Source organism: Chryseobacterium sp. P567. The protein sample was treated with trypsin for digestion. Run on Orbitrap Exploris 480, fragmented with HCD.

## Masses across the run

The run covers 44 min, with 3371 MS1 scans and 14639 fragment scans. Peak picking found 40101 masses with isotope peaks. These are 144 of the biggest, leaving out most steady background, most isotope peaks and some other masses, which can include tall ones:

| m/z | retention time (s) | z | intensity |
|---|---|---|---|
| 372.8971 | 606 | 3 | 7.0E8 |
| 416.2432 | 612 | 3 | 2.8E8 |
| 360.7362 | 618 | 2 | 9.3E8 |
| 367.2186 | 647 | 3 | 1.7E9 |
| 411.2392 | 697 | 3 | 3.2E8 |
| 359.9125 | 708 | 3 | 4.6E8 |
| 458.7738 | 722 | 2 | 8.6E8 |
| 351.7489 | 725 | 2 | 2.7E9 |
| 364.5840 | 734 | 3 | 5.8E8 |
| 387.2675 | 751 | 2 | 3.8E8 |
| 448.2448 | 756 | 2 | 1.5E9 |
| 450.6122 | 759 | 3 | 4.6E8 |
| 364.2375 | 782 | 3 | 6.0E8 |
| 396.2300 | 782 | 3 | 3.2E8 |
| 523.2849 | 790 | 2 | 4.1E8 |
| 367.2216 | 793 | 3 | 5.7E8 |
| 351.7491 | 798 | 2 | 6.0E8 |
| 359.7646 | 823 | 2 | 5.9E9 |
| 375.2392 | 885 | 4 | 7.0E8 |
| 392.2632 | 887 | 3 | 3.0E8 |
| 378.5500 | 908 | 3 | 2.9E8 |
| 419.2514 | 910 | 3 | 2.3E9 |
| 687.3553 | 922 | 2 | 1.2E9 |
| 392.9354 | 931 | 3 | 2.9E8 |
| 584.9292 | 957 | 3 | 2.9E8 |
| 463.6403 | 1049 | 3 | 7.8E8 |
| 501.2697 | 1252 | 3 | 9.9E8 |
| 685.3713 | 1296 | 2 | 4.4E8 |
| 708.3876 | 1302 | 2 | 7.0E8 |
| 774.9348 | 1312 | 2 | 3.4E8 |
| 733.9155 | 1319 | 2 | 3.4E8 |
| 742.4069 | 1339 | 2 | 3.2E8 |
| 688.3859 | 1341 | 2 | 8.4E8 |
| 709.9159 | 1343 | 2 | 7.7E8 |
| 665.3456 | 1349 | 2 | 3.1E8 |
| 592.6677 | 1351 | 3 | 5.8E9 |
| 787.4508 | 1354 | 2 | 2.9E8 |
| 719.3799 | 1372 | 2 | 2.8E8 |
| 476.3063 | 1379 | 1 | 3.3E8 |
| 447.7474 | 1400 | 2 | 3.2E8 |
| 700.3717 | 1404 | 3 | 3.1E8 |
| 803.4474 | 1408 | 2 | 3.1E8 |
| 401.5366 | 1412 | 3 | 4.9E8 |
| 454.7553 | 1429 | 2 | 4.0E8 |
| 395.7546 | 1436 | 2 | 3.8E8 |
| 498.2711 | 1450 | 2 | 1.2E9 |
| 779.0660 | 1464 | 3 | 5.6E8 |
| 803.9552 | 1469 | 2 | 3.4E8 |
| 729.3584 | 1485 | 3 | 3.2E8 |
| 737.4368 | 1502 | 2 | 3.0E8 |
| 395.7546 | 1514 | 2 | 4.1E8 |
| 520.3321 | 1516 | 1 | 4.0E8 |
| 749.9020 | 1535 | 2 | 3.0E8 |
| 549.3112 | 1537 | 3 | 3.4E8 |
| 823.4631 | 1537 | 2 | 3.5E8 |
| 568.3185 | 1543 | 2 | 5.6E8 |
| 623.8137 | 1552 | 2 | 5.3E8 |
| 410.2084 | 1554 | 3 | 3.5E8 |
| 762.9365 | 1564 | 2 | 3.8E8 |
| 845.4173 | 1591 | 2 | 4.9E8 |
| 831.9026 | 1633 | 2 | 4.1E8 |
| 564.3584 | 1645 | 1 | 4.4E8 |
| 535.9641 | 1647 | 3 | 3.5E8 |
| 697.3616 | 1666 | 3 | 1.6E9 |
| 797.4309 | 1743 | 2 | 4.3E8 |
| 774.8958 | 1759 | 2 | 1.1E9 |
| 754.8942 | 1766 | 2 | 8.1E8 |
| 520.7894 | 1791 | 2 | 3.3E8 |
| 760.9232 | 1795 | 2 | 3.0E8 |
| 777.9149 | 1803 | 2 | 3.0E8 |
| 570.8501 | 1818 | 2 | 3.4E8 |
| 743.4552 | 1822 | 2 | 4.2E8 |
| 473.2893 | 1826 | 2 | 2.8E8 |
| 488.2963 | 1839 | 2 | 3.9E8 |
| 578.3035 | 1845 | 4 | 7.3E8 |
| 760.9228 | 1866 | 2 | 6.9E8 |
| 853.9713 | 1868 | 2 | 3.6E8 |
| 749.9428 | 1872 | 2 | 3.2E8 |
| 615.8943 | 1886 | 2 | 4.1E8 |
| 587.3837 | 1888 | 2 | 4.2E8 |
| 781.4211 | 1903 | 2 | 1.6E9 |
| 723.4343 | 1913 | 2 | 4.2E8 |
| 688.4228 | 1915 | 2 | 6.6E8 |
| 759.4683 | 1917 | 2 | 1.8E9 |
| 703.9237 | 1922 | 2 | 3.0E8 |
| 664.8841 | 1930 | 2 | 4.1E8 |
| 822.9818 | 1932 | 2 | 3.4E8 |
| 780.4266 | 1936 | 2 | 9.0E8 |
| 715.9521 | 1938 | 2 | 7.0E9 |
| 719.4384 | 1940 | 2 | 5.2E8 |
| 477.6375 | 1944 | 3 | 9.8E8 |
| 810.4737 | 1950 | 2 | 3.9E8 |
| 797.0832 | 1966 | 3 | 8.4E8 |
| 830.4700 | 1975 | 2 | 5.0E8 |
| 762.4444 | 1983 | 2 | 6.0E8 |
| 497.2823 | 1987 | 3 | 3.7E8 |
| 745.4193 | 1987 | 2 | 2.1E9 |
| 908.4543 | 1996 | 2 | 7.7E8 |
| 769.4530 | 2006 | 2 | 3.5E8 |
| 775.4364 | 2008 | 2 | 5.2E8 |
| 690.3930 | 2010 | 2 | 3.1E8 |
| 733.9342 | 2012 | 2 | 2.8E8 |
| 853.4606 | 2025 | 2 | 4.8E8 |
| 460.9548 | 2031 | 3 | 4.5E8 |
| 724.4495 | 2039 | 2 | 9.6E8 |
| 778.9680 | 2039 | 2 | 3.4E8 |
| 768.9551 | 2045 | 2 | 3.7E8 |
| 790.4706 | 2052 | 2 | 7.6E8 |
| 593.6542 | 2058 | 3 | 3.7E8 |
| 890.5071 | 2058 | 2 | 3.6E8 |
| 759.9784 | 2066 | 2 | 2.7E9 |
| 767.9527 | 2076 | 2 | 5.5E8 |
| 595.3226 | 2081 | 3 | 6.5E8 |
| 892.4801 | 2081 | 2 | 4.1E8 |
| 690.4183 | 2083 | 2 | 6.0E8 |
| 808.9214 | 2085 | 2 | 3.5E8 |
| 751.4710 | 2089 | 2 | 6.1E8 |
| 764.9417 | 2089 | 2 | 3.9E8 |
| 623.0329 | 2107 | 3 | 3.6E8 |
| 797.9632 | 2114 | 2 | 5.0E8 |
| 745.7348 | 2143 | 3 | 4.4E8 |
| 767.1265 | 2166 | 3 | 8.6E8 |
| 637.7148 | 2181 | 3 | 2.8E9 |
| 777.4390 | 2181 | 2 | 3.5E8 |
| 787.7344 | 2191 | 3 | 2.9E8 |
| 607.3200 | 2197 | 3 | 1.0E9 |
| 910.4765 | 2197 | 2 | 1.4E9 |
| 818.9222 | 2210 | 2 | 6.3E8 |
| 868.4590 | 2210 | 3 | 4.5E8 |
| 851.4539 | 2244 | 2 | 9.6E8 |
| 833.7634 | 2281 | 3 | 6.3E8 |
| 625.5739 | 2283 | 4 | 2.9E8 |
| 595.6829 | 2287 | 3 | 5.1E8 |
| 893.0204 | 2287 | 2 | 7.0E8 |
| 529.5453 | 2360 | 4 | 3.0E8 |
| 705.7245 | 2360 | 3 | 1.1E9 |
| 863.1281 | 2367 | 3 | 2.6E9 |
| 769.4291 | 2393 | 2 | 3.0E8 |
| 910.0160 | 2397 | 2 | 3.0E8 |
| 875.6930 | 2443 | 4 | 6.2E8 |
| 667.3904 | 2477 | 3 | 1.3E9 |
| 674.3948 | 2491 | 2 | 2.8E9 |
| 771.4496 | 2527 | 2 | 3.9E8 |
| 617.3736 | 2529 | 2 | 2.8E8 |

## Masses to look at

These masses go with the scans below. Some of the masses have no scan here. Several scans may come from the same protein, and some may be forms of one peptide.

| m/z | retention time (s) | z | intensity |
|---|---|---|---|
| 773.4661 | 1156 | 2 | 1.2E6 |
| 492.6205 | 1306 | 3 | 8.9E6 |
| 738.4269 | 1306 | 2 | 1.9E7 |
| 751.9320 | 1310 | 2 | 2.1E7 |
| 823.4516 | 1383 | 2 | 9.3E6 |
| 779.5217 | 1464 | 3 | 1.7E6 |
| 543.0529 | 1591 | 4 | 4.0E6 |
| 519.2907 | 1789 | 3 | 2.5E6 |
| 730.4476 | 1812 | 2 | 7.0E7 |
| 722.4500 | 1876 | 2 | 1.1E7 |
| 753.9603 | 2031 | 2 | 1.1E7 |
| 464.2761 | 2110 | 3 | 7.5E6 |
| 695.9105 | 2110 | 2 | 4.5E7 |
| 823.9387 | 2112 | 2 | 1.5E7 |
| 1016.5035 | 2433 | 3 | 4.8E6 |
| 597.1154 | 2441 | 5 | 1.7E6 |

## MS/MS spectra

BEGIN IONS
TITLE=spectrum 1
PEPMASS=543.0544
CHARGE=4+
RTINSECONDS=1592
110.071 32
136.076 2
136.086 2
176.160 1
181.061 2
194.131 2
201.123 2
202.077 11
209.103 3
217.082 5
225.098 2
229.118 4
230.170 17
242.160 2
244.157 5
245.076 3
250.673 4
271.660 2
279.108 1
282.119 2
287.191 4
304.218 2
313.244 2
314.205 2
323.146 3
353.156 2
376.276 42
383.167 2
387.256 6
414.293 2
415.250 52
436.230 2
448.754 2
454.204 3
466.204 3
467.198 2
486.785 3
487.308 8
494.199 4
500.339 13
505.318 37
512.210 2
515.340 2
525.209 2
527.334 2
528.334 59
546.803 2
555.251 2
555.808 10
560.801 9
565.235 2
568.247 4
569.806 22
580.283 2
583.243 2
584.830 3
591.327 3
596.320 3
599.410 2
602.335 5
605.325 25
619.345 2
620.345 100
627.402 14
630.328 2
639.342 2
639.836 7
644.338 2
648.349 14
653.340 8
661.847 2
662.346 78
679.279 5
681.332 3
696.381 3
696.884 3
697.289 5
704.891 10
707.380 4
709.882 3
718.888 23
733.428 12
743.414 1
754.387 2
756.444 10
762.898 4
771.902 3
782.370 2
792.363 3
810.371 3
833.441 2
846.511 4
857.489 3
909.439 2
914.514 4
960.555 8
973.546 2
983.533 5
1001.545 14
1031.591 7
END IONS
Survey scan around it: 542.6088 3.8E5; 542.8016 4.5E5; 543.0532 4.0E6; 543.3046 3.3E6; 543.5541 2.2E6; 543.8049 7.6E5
Best candidate: (+229.16)-GQIVETGSHANLIDEK(+229.16)
Posterior probability: 99%
Peak identities: 110.071 is Imm-H; 201.123 is int(VE-CO); 209.103 is int(HA); 217.082 is int(DE-CO); 225.098 is int(SH); 229.118 is int(VE); 230.170 is cleaved tag; 244.157 is y2-H2O 2+; 245.076 is int(DE); 282.119 is int(GSH); 287.191 is b1; 323.146 is int(HAN); 353.156 is int(GSHA); 376.276 is y1; 383.167 is int(TGSH); 387.256 is a2; 415.250 is b2; 436.230 is int(HANL); 487.308 is y2-H2O; 500.339 is a3; 505.318 is y2; 528.334 is b3; 560.801 is b9-H2O 2+; 569.806 is b9 2+; 584.830 is y8 2+; 596.320 is b10-H2O 2+; 599.410 is a4; 602.335 is y3-H2O; 605.325 is b10 2+; 619.345 is y9-H2O 2+; 620.345 is y3; 627.402 is b4; 648.349 is y10-NH3 2+; 653.340 is b11-H2O 2+; 662.346 is b11 2+; 707.380 is y11 2+; 709.882 is b12-H2O 2+; 718.888 is b12 2+; 733.428 is y4; 756.444 is b5; 762.898 is y12-H2O 2+; 771.902 is y12 2+; 846.511 is y5; 857.489 is b6; 914.514 is b7; 960.555 is y6; 973.546 is a8; 983.533 is b8-H2O; 1001.545 is b8; 1031.591 is y7

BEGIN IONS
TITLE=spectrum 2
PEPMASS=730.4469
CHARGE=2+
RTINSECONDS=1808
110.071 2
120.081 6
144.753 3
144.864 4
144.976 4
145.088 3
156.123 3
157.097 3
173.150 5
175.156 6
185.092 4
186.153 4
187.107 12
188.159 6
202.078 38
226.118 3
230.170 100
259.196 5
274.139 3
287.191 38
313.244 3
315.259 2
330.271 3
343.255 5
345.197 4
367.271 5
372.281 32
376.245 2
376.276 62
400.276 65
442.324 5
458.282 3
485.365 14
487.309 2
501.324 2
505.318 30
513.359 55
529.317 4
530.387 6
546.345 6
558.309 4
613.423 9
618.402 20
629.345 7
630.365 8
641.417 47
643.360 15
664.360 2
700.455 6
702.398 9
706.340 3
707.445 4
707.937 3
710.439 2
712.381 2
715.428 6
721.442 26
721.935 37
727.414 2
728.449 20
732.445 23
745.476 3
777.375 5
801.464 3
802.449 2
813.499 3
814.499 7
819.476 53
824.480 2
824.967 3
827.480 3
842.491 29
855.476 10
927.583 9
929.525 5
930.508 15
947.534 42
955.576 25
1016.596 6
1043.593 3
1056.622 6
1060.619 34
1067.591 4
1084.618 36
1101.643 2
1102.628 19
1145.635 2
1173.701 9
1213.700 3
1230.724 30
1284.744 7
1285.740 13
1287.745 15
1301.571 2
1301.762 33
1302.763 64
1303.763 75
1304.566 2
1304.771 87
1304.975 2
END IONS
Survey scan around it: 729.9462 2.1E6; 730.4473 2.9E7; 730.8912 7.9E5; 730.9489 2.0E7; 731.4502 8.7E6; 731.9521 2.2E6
Best candidate: (+229.16)-GLLQSNLEK(+229.16)
Posterior probability: 99%
Peak identities: 230.170 is cleaved tag; 259.196 is a1; 287.191 is b1; 372.281 is a2; 376.276 is y1; 400.276 is b2; 485.365 is a3; 487.309 is y2-H2O; 505.318 is y2; 513.359 is b3; 613.423 is a4; 618.402 is y3; 641.417 is b4; 700.455 is a5; 710.439 is b5-H2O; 721.442 is parent-H2O 2+; 721.935 is parent-NH3 2+; 728.449 is b5; 732.445 is y4; 801.464 is y5-H2O; 802.449 is y5-NH3; 814.499 is a6; 819.476 is y5; 824.480 is b6-H2O; 842.491 is b6; 927.583 is a7; 929.525 is y6-H2O; 930.508 is y6-NH3; 947.534 is y6; 955.576 is b7; 1043.593 is y7-NH3; 1056.622 is a8; 1060.619 is y7; 1067.591 is b8-NH3; 1084.618 is b8; 1173.701 is y8

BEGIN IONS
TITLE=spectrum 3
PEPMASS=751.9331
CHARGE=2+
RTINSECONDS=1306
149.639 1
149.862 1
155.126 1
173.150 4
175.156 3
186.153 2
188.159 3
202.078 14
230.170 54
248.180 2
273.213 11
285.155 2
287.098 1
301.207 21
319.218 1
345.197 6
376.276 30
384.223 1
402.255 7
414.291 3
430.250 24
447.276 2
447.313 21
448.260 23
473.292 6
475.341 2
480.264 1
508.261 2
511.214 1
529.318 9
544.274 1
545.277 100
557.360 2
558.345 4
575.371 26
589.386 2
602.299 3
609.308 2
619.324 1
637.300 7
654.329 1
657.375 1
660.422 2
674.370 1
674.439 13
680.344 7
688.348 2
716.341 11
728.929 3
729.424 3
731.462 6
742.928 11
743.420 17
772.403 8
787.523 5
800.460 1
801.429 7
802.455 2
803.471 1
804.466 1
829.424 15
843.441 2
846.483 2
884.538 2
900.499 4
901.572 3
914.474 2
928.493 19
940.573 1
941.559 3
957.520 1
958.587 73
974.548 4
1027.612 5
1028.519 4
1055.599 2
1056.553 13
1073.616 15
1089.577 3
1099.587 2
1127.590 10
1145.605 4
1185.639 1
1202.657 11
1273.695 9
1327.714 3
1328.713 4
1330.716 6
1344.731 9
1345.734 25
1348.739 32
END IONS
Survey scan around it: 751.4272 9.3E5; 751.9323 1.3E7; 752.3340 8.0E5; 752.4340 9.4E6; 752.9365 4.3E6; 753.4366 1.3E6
Best candidate: (+229.16)-AEN(+0.98)GNLVQAK(+229.16)
Posterior probability: 99%
Peak identities: 230.170 is cleaved tag; 273.213 is a1; 285.155 is int(GNL); 287.098 is int(N(+0.98)GN); 301.207 is b1; 376.276 is y1; 384.223 is int(GNLV); 402.255 is a2; 430.250 is b2; 447.313 is y2; 545.277 is b3; 557.360 is y3-H2O; 558.345 is y3-NH3; 575.371 is y3; 602.299 is b4; 674.439 is y4; 688.348 is a5; 716.341 is b5; 742.928 is parent-H2O 2+; 743.420 is parent-NH3 2+; 787.523 is y5; 801.429 is a6; 829.424 is b6; 884.538 is y6-NH3; 900.499 is a7; 901.572 is y6; 928.493 is b7; 941.559 is y7-NH3; 958.587 is y7; 1056.553 is b8; 1073.616 is y8; 1099.587 is a9; 1127.590 is b9; 1185.639 is y9-NH3; 1202.657 is y9

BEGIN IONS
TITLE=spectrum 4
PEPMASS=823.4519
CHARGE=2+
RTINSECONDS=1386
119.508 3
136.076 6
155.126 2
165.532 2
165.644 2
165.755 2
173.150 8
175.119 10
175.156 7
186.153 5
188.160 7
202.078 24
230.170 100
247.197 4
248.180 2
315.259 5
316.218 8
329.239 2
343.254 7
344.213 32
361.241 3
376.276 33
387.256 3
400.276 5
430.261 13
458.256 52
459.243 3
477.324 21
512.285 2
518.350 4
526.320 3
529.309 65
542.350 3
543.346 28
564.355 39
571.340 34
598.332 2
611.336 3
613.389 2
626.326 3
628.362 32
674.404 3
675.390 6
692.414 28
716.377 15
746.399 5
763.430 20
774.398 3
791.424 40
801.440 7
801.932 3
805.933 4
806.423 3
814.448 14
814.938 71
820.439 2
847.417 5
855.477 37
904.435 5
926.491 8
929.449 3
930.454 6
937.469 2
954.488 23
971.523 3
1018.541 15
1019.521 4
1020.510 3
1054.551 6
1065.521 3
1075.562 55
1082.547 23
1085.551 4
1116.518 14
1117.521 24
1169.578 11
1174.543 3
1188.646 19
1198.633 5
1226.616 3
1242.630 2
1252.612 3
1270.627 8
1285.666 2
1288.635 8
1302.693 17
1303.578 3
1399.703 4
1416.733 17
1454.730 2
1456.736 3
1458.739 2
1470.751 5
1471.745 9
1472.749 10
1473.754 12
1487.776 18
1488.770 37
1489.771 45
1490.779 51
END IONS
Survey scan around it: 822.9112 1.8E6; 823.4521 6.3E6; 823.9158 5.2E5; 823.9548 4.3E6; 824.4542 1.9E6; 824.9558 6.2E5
Best candidate: (+229.16)-NNLGYYQSTK(+229.16)
Posterior probability: 99%
Peak identities: 136.076 is Imm-Y; 230.170 is cleaved tag; 316.218 is a1; 344.213 is b1; 376.276 is y1; 430.261 is a2; 458.256 is b2; 477.324 is y2; 543.346 is a3; 564.355 is y3; 571.340 is b3; 611.336 is b4-NH3; 628.362 is b4; 674.404 is y4-H2O; 675.390 is y4-NH3; 692.414 is y4; 763.430 is a5; 774.398 is b5-NH3; 791.424 is b5; 814.448 is parent-H2O 2+; 814.938 is parent-NH3 2+; 855.477 is y5; 926.491 is a6; 937.469 is b6-NH3; 954.488 is b6; 1018.541 is y6; 1054.551 is a7; 1065.521 is b7-NH3; 1075.562 is y7; 1082.547 is b7; 1169.578 is b8; 1188.646 is y8; 1242.630 is a9; 1252.612 is b9-H2O; 1270.627 is b9; 1285.666 is y9-NH3; 1302.693 is y9

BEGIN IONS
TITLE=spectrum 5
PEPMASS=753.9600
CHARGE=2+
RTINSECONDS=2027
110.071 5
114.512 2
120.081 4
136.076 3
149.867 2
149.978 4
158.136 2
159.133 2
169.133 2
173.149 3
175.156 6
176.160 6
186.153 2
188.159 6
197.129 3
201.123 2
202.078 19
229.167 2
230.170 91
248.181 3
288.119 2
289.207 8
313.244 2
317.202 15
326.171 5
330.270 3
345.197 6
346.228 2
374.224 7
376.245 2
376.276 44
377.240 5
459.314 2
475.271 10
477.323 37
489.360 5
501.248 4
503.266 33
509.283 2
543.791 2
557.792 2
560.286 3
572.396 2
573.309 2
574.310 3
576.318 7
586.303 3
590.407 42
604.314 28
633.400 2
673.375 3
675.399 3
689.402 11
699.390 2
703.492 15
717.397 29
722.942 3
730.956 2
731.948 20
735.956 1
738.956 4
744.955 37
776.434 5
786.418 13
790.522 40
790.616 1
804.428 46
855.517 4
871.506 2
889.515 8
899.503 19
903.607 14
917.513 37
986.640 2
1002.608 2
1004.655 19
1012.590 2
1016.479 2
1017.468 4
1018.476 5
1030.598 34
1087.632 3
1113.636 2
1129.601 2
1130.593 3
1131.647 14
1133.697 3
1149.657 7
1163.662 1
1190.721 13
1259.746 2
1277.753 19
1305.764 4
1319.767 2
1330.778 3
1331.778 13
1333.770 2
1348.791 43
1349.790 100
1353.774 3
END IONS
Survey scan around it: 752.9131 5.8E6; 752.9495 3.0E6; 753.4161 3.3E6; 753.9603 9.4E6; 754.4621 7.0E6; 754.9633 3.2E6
Best candidate: (+229.16)-SGETLSILTK(+229.16)
Posterior probability: 99%
Peak identities: 201.123 is int(LS); 230.170 is cleaved tag; 288.119 is int(GET); 289.207 is a1; 317.202 is b1; 346.228 is a2; 374.224 is b2; 376.276 is y1; 459.314 is y2-H2O; 475.271 is a3; 477.323 is y2; 503.266 is b3; 572.396 is y3-H2O; 576.318 is a4; 586.303 is b4-H2O; 590.407 is y3; 604.314 is b4; 689.402 is a5; 699.390 is b5-H2O; 703.492 is y4; 717.397 is b5; 744.955 is parent-H2O 2+; 776.434 is a6; 786.418 is b6-H2O; 790.522 is y5; 804.428 is b6; 889.515 is a7; 899.503 is b7-H2O; 903.607 is y6; 917.513 is b7; 986.640 is y7-H2O; 1002.608 is a8; 1004.655 is y7; 1012.590 is b8-H2O; 1030.598 is b8; 1113.636 is b9-H2O; 1131.647 is b9; 1133.697 is y8; 1190.721 is y9

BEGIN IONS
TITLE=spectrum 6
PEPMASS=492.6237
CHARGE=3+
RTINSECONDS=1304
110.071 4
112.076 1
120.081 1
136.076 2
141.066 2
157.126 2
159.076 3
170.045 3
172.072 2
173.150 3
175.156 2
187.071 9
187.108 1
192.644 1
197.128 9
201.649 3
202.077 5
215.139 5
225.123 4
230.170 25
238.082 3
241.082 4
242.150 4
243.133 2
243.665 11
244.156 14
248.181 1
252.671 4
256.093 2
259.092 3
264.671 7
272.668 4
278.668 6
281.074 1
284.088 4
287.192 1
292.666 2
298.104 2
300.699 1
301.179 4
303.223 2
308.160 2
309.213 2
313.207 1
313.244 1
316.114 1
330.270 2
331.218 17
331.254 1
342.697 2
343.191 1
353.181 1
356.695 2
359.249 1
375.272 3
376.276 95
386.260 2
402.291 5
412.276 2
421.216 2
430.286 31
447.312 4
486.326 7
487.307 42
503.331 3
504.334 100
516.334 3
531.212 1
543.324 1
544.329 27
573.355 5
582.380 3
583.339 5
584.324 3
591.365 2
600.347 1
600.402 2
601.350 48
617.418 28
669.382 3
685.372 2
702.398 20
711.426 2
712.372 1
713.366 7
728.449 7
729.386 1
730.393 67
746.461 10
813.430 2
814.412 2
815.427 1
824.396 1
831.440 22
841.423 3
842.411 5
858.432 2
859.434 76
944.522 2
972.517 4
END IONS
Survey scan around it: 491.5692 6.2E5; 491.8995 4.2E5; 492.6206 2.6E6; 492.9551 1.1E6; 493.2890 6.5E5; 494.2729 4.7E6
Best candidate: (+229.16)-TVNGEELQK(+229.16)
Posterior probability: 90%
Peak identities: 159.076 is int(GE-CO); 172.072 is int(NG); 187.071 is int(GE); 215.139 is int(EL-CO); 225.123 is int(EL-H2O); 230.170 is cleaved tag; 241.082 is int(EE-H2O); 242.150 is int(LQ); 243.133 is int(EL); 244.156 is y2-NH3 2+; 252.671 is y2 2+; 259.092 is int(EE); 298.104 is int(GEE-H2O); 300.699 is y3-NH3 2+; 303.223 is a1; 309.213 is y3 2+; 316.114 is int(GEE); 331.218 is b1; 359.249 is y1-NH3; 376.276 is y1; 402.291 is a2; 412.276 is b2-H2O; 430.286 is b2; 486.326 is y2-H2O; 487.307 is y2-NH3; 504.334 is y2; 516.334 is a3; 544.329 is b3; 573.355 is a4; 583.339 is b4-H2O; 584.324 is b4-NH3; 601.350 is b4; 617.418 is y3; 702.398 is a5; 713.366 is b5-NH3; 728.449 is y4-H2O; 730.393 is b5; 746.461 is y4; 831.440 is a6; 841.423 is b6-H2O; 842.411 is b6-NH3; 859.434 is b6; 944.522 is a7; 972.517 is b7

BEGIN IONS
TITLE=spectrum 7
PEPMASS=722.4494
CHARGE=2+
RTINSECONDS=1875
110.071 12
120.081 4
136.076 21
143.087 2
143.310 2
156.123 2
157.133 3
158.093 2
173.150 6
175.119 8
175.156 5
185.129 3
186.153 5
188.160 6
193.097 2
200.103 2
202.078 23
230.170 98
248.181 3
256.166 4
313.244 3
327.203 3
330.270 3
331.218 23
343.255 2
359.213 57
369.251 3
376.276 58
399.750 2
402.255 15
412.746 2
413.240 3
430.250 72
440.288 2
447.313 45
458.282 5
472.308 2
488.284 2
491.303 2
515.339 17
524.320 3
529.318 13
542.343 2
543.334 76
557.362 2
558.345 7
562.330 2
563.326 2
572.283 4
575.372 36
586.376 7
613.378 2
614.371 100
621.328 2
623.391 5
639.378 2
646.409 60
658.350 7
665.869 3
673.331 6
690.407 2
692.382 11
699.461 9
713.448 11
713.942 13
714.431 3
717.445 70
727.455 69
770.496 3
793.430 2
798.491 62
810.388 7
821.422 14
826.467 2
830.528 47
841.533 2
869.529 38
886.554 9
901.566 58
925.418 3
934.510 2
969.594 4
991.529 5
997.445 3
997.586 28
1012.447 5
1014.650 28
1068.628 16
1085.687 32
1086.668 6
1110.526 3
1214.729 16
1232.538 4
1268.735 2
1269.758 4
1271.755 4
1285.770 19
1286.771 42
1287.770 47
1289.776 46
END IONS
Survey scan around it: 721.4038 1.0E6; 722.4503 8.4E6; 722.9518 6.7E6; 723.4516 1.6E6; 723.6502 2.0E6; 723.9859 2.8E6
Best candidate: (+229.16)-EALALAAQAK(+229.16)
Posterior probability: 80%
Runners-up: (+229.16)-EAIAIAAQAK(+229.16) (15%)
Peak identities, taking the likeliest candidate: 157.133 is int(AL-CO); 185.129 is int(AL); 200.103 is int(AQ); 230.170 is cleaved tag; 256.166 is int(ALA); 327.203 is int(ALAA); 331.218 is a1; 359.213 is b1; 369.251 is int(ALAL); 376.276 is y1; 402.255 is a2; 430.250 is b2; 447.313 is y2; 515.339 is a3; 543.334 is b3; 557.362 is y3-H2O; 558.345 is y3-NH3; 575.372 is y3; 586.376 is a4; 614.371 is b4; 646.409 is y4; 699.461 is a5; 713.448 is parent-H2O 2+; 713.942 is parent-NH3 2+; 717.445 is y5; 727.455 is b5; 770.496 is a6; 798.491 is b6; 830.528 is y6; 841.533 is a7; 869.529 is b7; 901.566 is y7; 969.594 is a8; 997.586 is b8; 1014.650 is y8; 1068.628 is b9; 1085.687 is y9

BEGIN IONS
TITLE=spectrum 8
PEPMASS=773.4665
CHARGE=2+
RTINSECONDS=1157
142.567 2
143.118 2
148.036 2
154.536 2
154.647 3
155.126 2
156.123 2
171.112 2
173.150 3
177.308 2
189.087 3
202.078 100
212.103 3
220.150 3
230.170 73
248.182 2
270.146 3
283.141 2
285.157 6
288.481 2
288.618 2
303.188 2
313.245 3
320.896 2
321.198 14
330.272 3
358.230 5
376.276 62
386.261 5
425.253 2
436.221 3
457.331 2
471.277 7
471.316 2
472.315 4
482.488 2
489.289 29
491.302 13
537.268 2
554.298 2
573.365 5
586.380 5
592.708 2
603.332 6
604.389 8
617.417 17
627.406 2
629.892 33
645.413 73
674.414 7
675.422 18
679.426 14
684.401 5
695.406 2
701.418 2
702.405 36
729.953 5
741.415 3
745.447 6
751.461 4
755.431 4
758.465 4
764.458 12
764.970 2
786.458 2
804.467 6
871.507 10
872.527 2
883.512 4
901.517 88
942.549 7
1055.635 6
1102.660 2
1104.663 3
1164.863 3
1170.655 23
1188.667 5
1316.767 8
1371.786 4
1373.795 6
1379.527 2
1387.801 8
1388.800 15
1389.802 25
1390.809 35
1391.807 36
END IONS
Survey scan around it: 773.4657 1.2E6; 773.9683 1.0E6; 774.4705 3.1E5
Best candidate: STVK(+229.16)PEAIDK(+229.16)
Posterior probability: 99%
Peak identities: 189.087 is b2; 230.170 is cleaved tag; 270.146 is b3-H2O; 376.276 is y1; 457.331 is int(VK(+229.16)); 491.302 is y2; 586.380 is y3-H2O; 604.389 is y3; 617.417 is a4; 627.406 is b4-H2O; 629.892 is y7 2+; 645.413 is b4; 675.422 is y4; 679.426 is y8 2+; 729.953 is y9 2+; 764.458 is parent-H2O 2+; 786.458 is y5-H2O; 804.467 is y5; 871.507 is b6; 883.512 is y6-H2O; 901.517 is y6; 942.549 is b7; 1055.635 is b8; 1170.655 is b9

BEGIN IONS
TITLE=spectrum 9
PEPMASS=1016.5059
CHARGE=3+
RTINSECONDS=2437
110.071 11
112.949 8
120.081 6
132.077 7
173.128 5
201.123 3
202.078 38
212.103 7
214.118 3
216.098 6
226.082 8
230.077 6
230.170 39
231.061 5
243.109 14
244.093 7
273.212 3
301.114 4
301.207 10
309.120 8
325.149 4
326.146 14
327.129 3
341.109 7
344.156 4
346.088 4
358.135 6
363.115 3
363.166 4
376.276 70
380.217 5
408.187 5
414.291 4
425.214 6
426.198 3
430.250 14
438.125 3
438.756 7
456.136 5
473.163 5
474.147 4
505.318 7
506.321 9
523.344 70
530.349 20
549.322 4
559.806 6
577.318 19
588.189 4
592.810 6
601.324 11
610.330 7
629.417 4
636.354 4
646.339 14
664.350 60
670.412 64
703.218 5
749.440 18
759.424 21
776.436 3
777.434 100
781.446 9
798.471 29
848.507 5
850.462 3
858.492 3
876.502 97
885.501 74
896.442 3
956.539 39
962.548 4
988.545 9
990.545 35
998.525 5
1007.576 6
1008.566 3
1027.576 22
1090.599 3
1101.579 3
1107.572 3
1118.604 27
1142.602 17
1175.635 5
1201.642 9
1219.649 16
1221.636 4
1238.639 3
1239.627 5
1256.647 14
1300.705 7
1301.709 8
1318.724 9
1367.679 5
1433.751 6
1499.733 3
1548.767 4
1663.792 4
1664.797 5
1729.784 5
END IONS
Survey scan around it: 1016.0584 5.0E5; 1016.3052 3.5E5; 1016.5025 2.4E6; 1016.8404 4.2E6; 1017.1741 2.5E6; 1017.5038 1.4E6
Best candidate: (+229.16)-AEFSIVNQTVDDDQNDAASQFFK(+229.16)
Posterior probability: 99%
Peak identities: 120.081 is Imm-F; 173.128 is int(SI-CO); 201.123 is int(SI); 214.118 is int(VN); 216.098 is int(SQ); 230.077 is int(ND); 230.170 is cleaved tag; 231.061 is int(DD); 243.109 is int(NQ); 244.093 is int(DQ); 273.212 is a1; 301.114 is int(NDA); 301.207 is b1; 326.146 is int(NQT-H2O); 344.156 is int(NQT); 346.088 is int(DDD); 358.135 is int(DQN); 363.166 is int(SQF); 376.276 is y1; 430.250 is b2; 473.163 is int(DDQN); 474.147 is int(DDDQ); 506.321 is y2-NH3; 523.344 is y2; 549.322 is a3; 577.318 is b3; 636.354 is a4; 646.339 is b4-H2O; 664.350 is b4; 670.412 is y3; 749.440 is a5; 759.424 is b5-H2O; 777.434 is b5; 781.446 is y4-NH3; 798.471 is y4; 848.507 is a6; 858.492 is b6-H2O; 876.502 is b6; 885.501 is y5; 956.539 is y6; 962.548 is a7; 990.545 is b7; 1027.576 is y7; 1101.579 is b8-NH3; 1118.604 is b8; 1142.602 is y8; 1201.642 is b9-H2O; 1219.649 is b9; 1238.639 is y9-H2O; 1239.627 is y9-NH3; 1256.647 is y9; 1300.705 is b10-H2O; 1301.709 is b10-H2O isotope; 1318.724 is b10; 1367.679 is y10-NH3; 1433.751 is b11; 1499.733 is y11; 1548.767 is b12; 1663.792 is b13; 1664.797 is b13 isotope; 1729.784 is y13

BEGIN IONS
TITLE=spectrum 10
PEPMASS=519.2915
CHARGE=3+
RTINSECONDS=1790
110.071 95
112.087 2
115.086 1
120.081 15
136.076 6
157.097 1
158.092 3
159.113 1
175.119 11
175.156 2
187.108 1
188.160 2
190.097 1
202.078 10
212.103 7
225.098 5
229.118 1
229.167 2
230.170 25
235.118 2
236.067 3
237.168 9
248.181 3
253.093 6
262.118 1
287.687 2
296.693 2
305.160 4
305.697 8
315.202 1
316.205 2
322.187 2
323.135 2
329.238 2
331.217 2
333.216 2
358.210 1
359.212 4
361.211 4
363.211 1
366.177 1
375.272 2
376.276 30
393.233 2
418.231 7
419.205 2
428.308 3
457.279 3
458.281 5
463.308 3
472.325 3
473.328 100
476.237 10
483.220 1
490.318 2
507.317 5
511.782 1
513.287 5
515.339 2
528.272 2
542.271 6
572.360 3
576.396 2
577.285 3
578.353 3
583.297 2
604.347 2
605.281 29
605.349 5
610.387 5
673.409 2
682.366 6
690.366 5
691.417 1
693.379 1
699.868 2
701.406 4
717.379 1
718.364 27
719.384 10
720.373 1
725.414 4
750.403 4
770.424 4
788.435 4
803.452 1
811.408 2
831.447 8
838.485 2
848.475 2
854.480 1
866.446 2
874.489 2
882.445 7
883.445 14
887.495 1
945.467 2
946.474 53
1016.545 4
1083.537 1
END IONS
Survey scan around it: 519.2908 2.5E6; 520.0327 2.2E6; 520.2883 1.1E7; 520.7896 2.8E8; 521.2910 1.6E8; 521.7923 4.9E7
Best candidate: (+229.16)-MDEILDHPK(+229.16)
Posterior probability: 99%
Peak identities: 110.071 is Imm-H; 225.098 is int(DH-CO); 229.118 is int(LD); 230.170 is cleaved tag; 235.118 is int(HP); 237.168 is y2 2+; 253.093 is int(DH); 305.697 is y3 2+; 333.216 is a1; 361.211 is b1; 363.211 is y4 2+; 366.177 is int(LDH); 376.276 is y1; 473.328 is y2; 476.237 is b2; 513.287 is parent-H2O 3+; 542.271 is b7 2+; 577.285 is a3; 605.281 is b3; 610.387 is y3; 690.366 is a4; 718.364 is b4; 725.414 is y4; 803.452 is a5; 831.447 is b5; 946.474 is b6; 1083.537 is b7

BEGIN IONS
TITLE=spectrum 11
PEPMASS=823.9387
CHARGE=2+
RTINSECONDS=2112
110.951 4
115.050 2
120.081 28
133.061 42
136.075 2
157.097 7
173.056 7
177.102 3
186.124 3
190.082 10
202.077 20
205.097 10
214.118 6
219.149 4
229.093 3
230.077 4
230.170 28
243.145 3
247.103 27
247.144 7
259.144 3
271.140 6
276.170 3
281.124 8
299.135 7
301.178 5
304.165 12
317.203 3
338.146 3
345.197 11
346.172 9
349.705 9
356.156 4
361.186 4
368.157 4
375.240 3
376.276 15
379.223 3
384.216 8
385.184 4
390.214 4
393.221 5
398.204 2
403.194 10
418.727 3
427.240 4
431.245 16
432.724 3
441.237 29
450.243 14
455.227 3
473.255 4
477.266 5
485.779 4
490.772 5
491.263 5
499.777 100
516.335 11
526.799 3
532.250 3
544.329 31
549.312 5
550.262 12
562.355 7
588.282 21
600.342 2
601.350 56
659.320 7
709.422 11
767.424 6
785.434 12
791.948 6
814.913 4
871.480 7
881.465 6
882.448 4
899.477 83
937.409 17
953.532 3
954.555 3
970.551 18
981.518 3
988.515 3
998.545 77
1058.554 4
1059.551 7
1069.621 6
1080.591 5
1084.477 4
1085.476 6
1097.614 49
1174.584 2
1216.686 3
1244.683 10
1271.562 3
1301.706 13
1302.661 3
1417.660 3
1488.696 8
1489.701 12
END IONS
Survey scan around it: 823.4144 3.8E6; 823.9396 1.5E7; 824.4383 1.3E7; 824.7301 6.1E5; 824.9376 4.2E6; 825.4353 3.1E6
Best candidate: (+229.16)-SNLGPSNVVFGVGGN
Posterior probability: 99%
Peak identities: 115.050 is y1-H2O; 120.081 is Imm-F; 133.061 is y1; 157.097 is int(GV); 173.056 is y2-NH3; 177.102 is int(FG-CO); 186.124 is int(NV-CO); 190.082 is y2; 205.097 is int(FG); 214.118 is int(NV); 219.149 is int(VF-CO); 229.093 is y3-H2O; 230.077 is y3-NH3; 230.170 is cleaved tag; 247.103 is y3; 247.144 is int(VF); 271.140 is int(GVGG); 281.124 is int(PSN-H2O); 299.135 is int(PSN); 304.165 is int(VFG); 317.203 is b1; 346.172 is y4; 356.156 is int(GPSN); 361.186 is int(FGVG); 398.204 is int(PSNV); 403.194 is y5; 431.245 is b2; 516.335 is a3; 544.329 is b3; 550.262 is y6; 601.350 is b4; 767.424 is b6-H2O; 785.434 is b6; 871.480 is a7; 881.465 is b7-H2O; 882.448 is b7-NH3; 899.477 is b7; 970.551 is a8; 981.518 is b8-NH3; 998.545 is b8; 1069.621 is a9; 1080.591 is b9-NH3; 1097.614 is b9; 1216.686 is a10; 1244.683 is b10; 1301.706 is b11

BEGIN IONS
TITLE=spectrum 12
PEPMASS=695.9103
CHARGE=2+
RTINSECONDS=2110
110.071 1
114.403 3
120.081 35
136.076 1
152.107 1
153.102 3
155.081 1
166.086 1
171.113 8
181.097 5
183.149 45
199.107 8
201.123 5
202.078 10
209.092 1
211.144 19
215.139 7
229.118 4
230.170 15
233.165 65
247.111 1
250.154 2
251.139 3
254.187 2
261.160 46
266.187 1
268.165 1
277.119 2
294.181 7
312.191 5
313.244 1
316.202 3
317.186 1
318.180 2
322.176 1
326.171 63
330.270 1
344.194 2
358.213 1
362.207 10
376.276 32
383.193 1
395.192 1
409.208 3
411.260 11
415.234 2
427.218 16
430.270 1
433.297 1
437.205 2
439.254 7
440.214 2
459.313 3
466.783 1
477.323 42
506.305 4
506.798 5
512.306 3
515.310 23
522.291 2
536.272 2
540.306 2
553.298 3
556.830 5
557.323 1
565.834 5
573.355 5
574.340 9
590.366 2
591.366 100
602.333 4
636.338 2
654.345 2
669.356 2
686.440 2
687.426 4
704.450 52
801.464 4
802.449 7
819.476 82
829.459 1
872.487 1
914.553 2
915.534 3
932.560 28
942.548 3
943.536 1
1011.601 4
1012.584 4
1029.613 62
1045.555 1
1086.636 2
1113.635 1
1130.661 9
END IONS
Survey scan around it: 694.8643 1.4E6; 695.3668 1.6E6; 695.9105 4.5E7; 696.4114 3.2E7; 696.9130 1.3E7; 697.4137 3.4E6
Best candidate: FLTPLDINTK(+229.16)
Posterior probability: 99%
Peak identities: 120.081 is Imm-F; 171.113 is int(TP-CO); 181.097 is int(TP-H2O); 183.149 is int(PL-CO); 199.107 is int(TP); 201.123 is int(LD-CO); 211.144 is int(PL); 215.139 is int(LT); 229.118 is int(LD); 230.170 is cleaved tag; 233.165 is a2; 261.160 is b2; 294.181 is int(LTP-H2O); 312.191 is int(LTP); 326.171 is int(PLD); 344.194 is b3-H2O; 362.207 is b3; 376.276 is y1; 427.218 is int(TPLD); 439.254 is int(PLDI); 459.313 is y2-H2O; 466.783 is y6 2+; 477.323 is y2; 506.305 is y7-H2O 2+; 506.798 is y7-NH3 2+; 515.310 is y7 2+; 553.298 is int(PLDIN); 556.830 is y8-H2O 2+; 557.323 is y8-NH3 2+; 565.834 is y8 2+; 573.355 is y3-H2O; 574.340 is y3-NH3; 591.366 is y3; 654.345 is int(PLDINT); 669.356 is b6-H2O; 686.440 is y4-H2O; 687.426 is y4-NH3; 704.450 is y4; 801.464 is y5-H2O; 802.449 is y5-NH3; 819.476 is y5; 914.553 is y6-H2O; 915.534 is y6-NH3; 932.560 is y6; 1011.601 is y7-H2O; 1012.584 is y7-NH3; 1029.613 is y7; 1113.635 is y8-NH3; 1130.661 is y8

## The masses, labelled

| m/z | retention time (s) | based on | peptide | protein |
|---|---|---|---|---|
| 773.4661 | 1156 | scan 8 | STVK(+229.16)PEAIDK(+229.16) | Alpha-2-macroglobulin domain-containing protein (A0A411DIF3) |
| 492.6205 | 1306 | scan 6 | (+229.16)-TVNGEELQK(+229.16) | Alpha-2-macroglobulin domain-containing protein (A0A411DIF3) |
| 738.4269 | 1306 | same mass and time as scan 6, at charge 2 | (+229.16)-TVNGEELQK(+229.16) | Alpha-2-macroglobulin domain-containing protein (A0A411DIF3) |
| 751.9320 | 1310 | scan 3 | (+229.16)-AEN(+0.98)GNLVQAK(+229.16) | T9SS type A sorting domain-containing protein (A0A411DSN7) |
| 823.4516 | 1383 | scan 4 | (+229.16)-NNLGYYQSTK(+229.16) | Alpha-2-macroglobulin domain-containing protein (A0A411DIF3) |
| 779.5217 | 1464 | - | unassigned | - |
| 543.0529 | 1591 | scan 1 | (+229.16)-GQIVETGSHANLIDEK(+229.16) | ABC transporter ATP-binding protein (A0A411DLM9) |
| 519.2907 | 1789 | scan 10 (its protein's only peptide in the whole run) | (+229.16)-MDEILDHPK(+229.16) | Transcriptional regulator MntR (A0A411DMW8) (rests on one peptide) |
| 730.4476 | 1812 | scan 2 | (+229.16)-GLLQSNLEK(+229.16) | Alpha-2-macroglobulin domain-containing protein (A0A411DIF3) |
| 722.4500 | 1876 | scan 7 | (+229.16)-EALALAAQAK(+229.16) (I or L uncertain) | Alpha-2-macroglobulin domain-containing protein (A0A411DIF3) |
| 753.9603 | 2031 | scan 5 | (+229.16)-SGETLSILTK(+229.16) | ABC transporter ATP-binding protein (A0A411DLM9) |
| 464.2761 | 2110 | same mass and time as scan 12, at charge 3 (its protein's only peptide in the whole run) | FLTPLDINTK(+229.16) | rpsR (rests on one peptide) |
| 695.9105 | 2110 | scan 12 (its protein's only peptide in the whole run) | FLTPLDINTK(+229.16) | rpsR (rests on one peptide) |
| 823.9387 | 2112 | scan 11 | (+229.16)-SNLGPSNVVFGVGGN | T9SS type A sorting domain-containing protein (A0A411DSN7) |
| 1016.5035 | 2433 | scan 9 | (+229.16)-AEFSIVNQTVDDDQNDAASQFFK(+229.16) | Alpha-2-macroglobulin domain-containing protein (A0A411DIF3) |
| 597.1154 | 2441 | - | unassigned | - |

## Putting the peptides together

- Scans 1 and 5: 2 peptides of ABC transporter ATP-binding protein (EU348_08695, A0A411DLM9, Chryseobacterium indologenes). These scans cover residues 130-139 and 564-579 of its 600 residues.
- Scans 2, 4, 6, 7, 8 and 9: 6 peptides of Alpha-2-macroglobulin domain-containing protein (EU348_02905, A0A411DIF3, Chryseobacterium indologenes). These scans cover residues 71-93, 294-303, 1476-1484, 1793-1802, 1851-1859 and 1910-1919 of its 1977 residues.
- Scans 3 and 11: 2 peptides of T9SS type A sorting domain-containing protein (EU348_20210, A0A411DSN7, Chryseobacterium indologenes). These scans cover residues 234-248 and 536-545 of its 657 residues.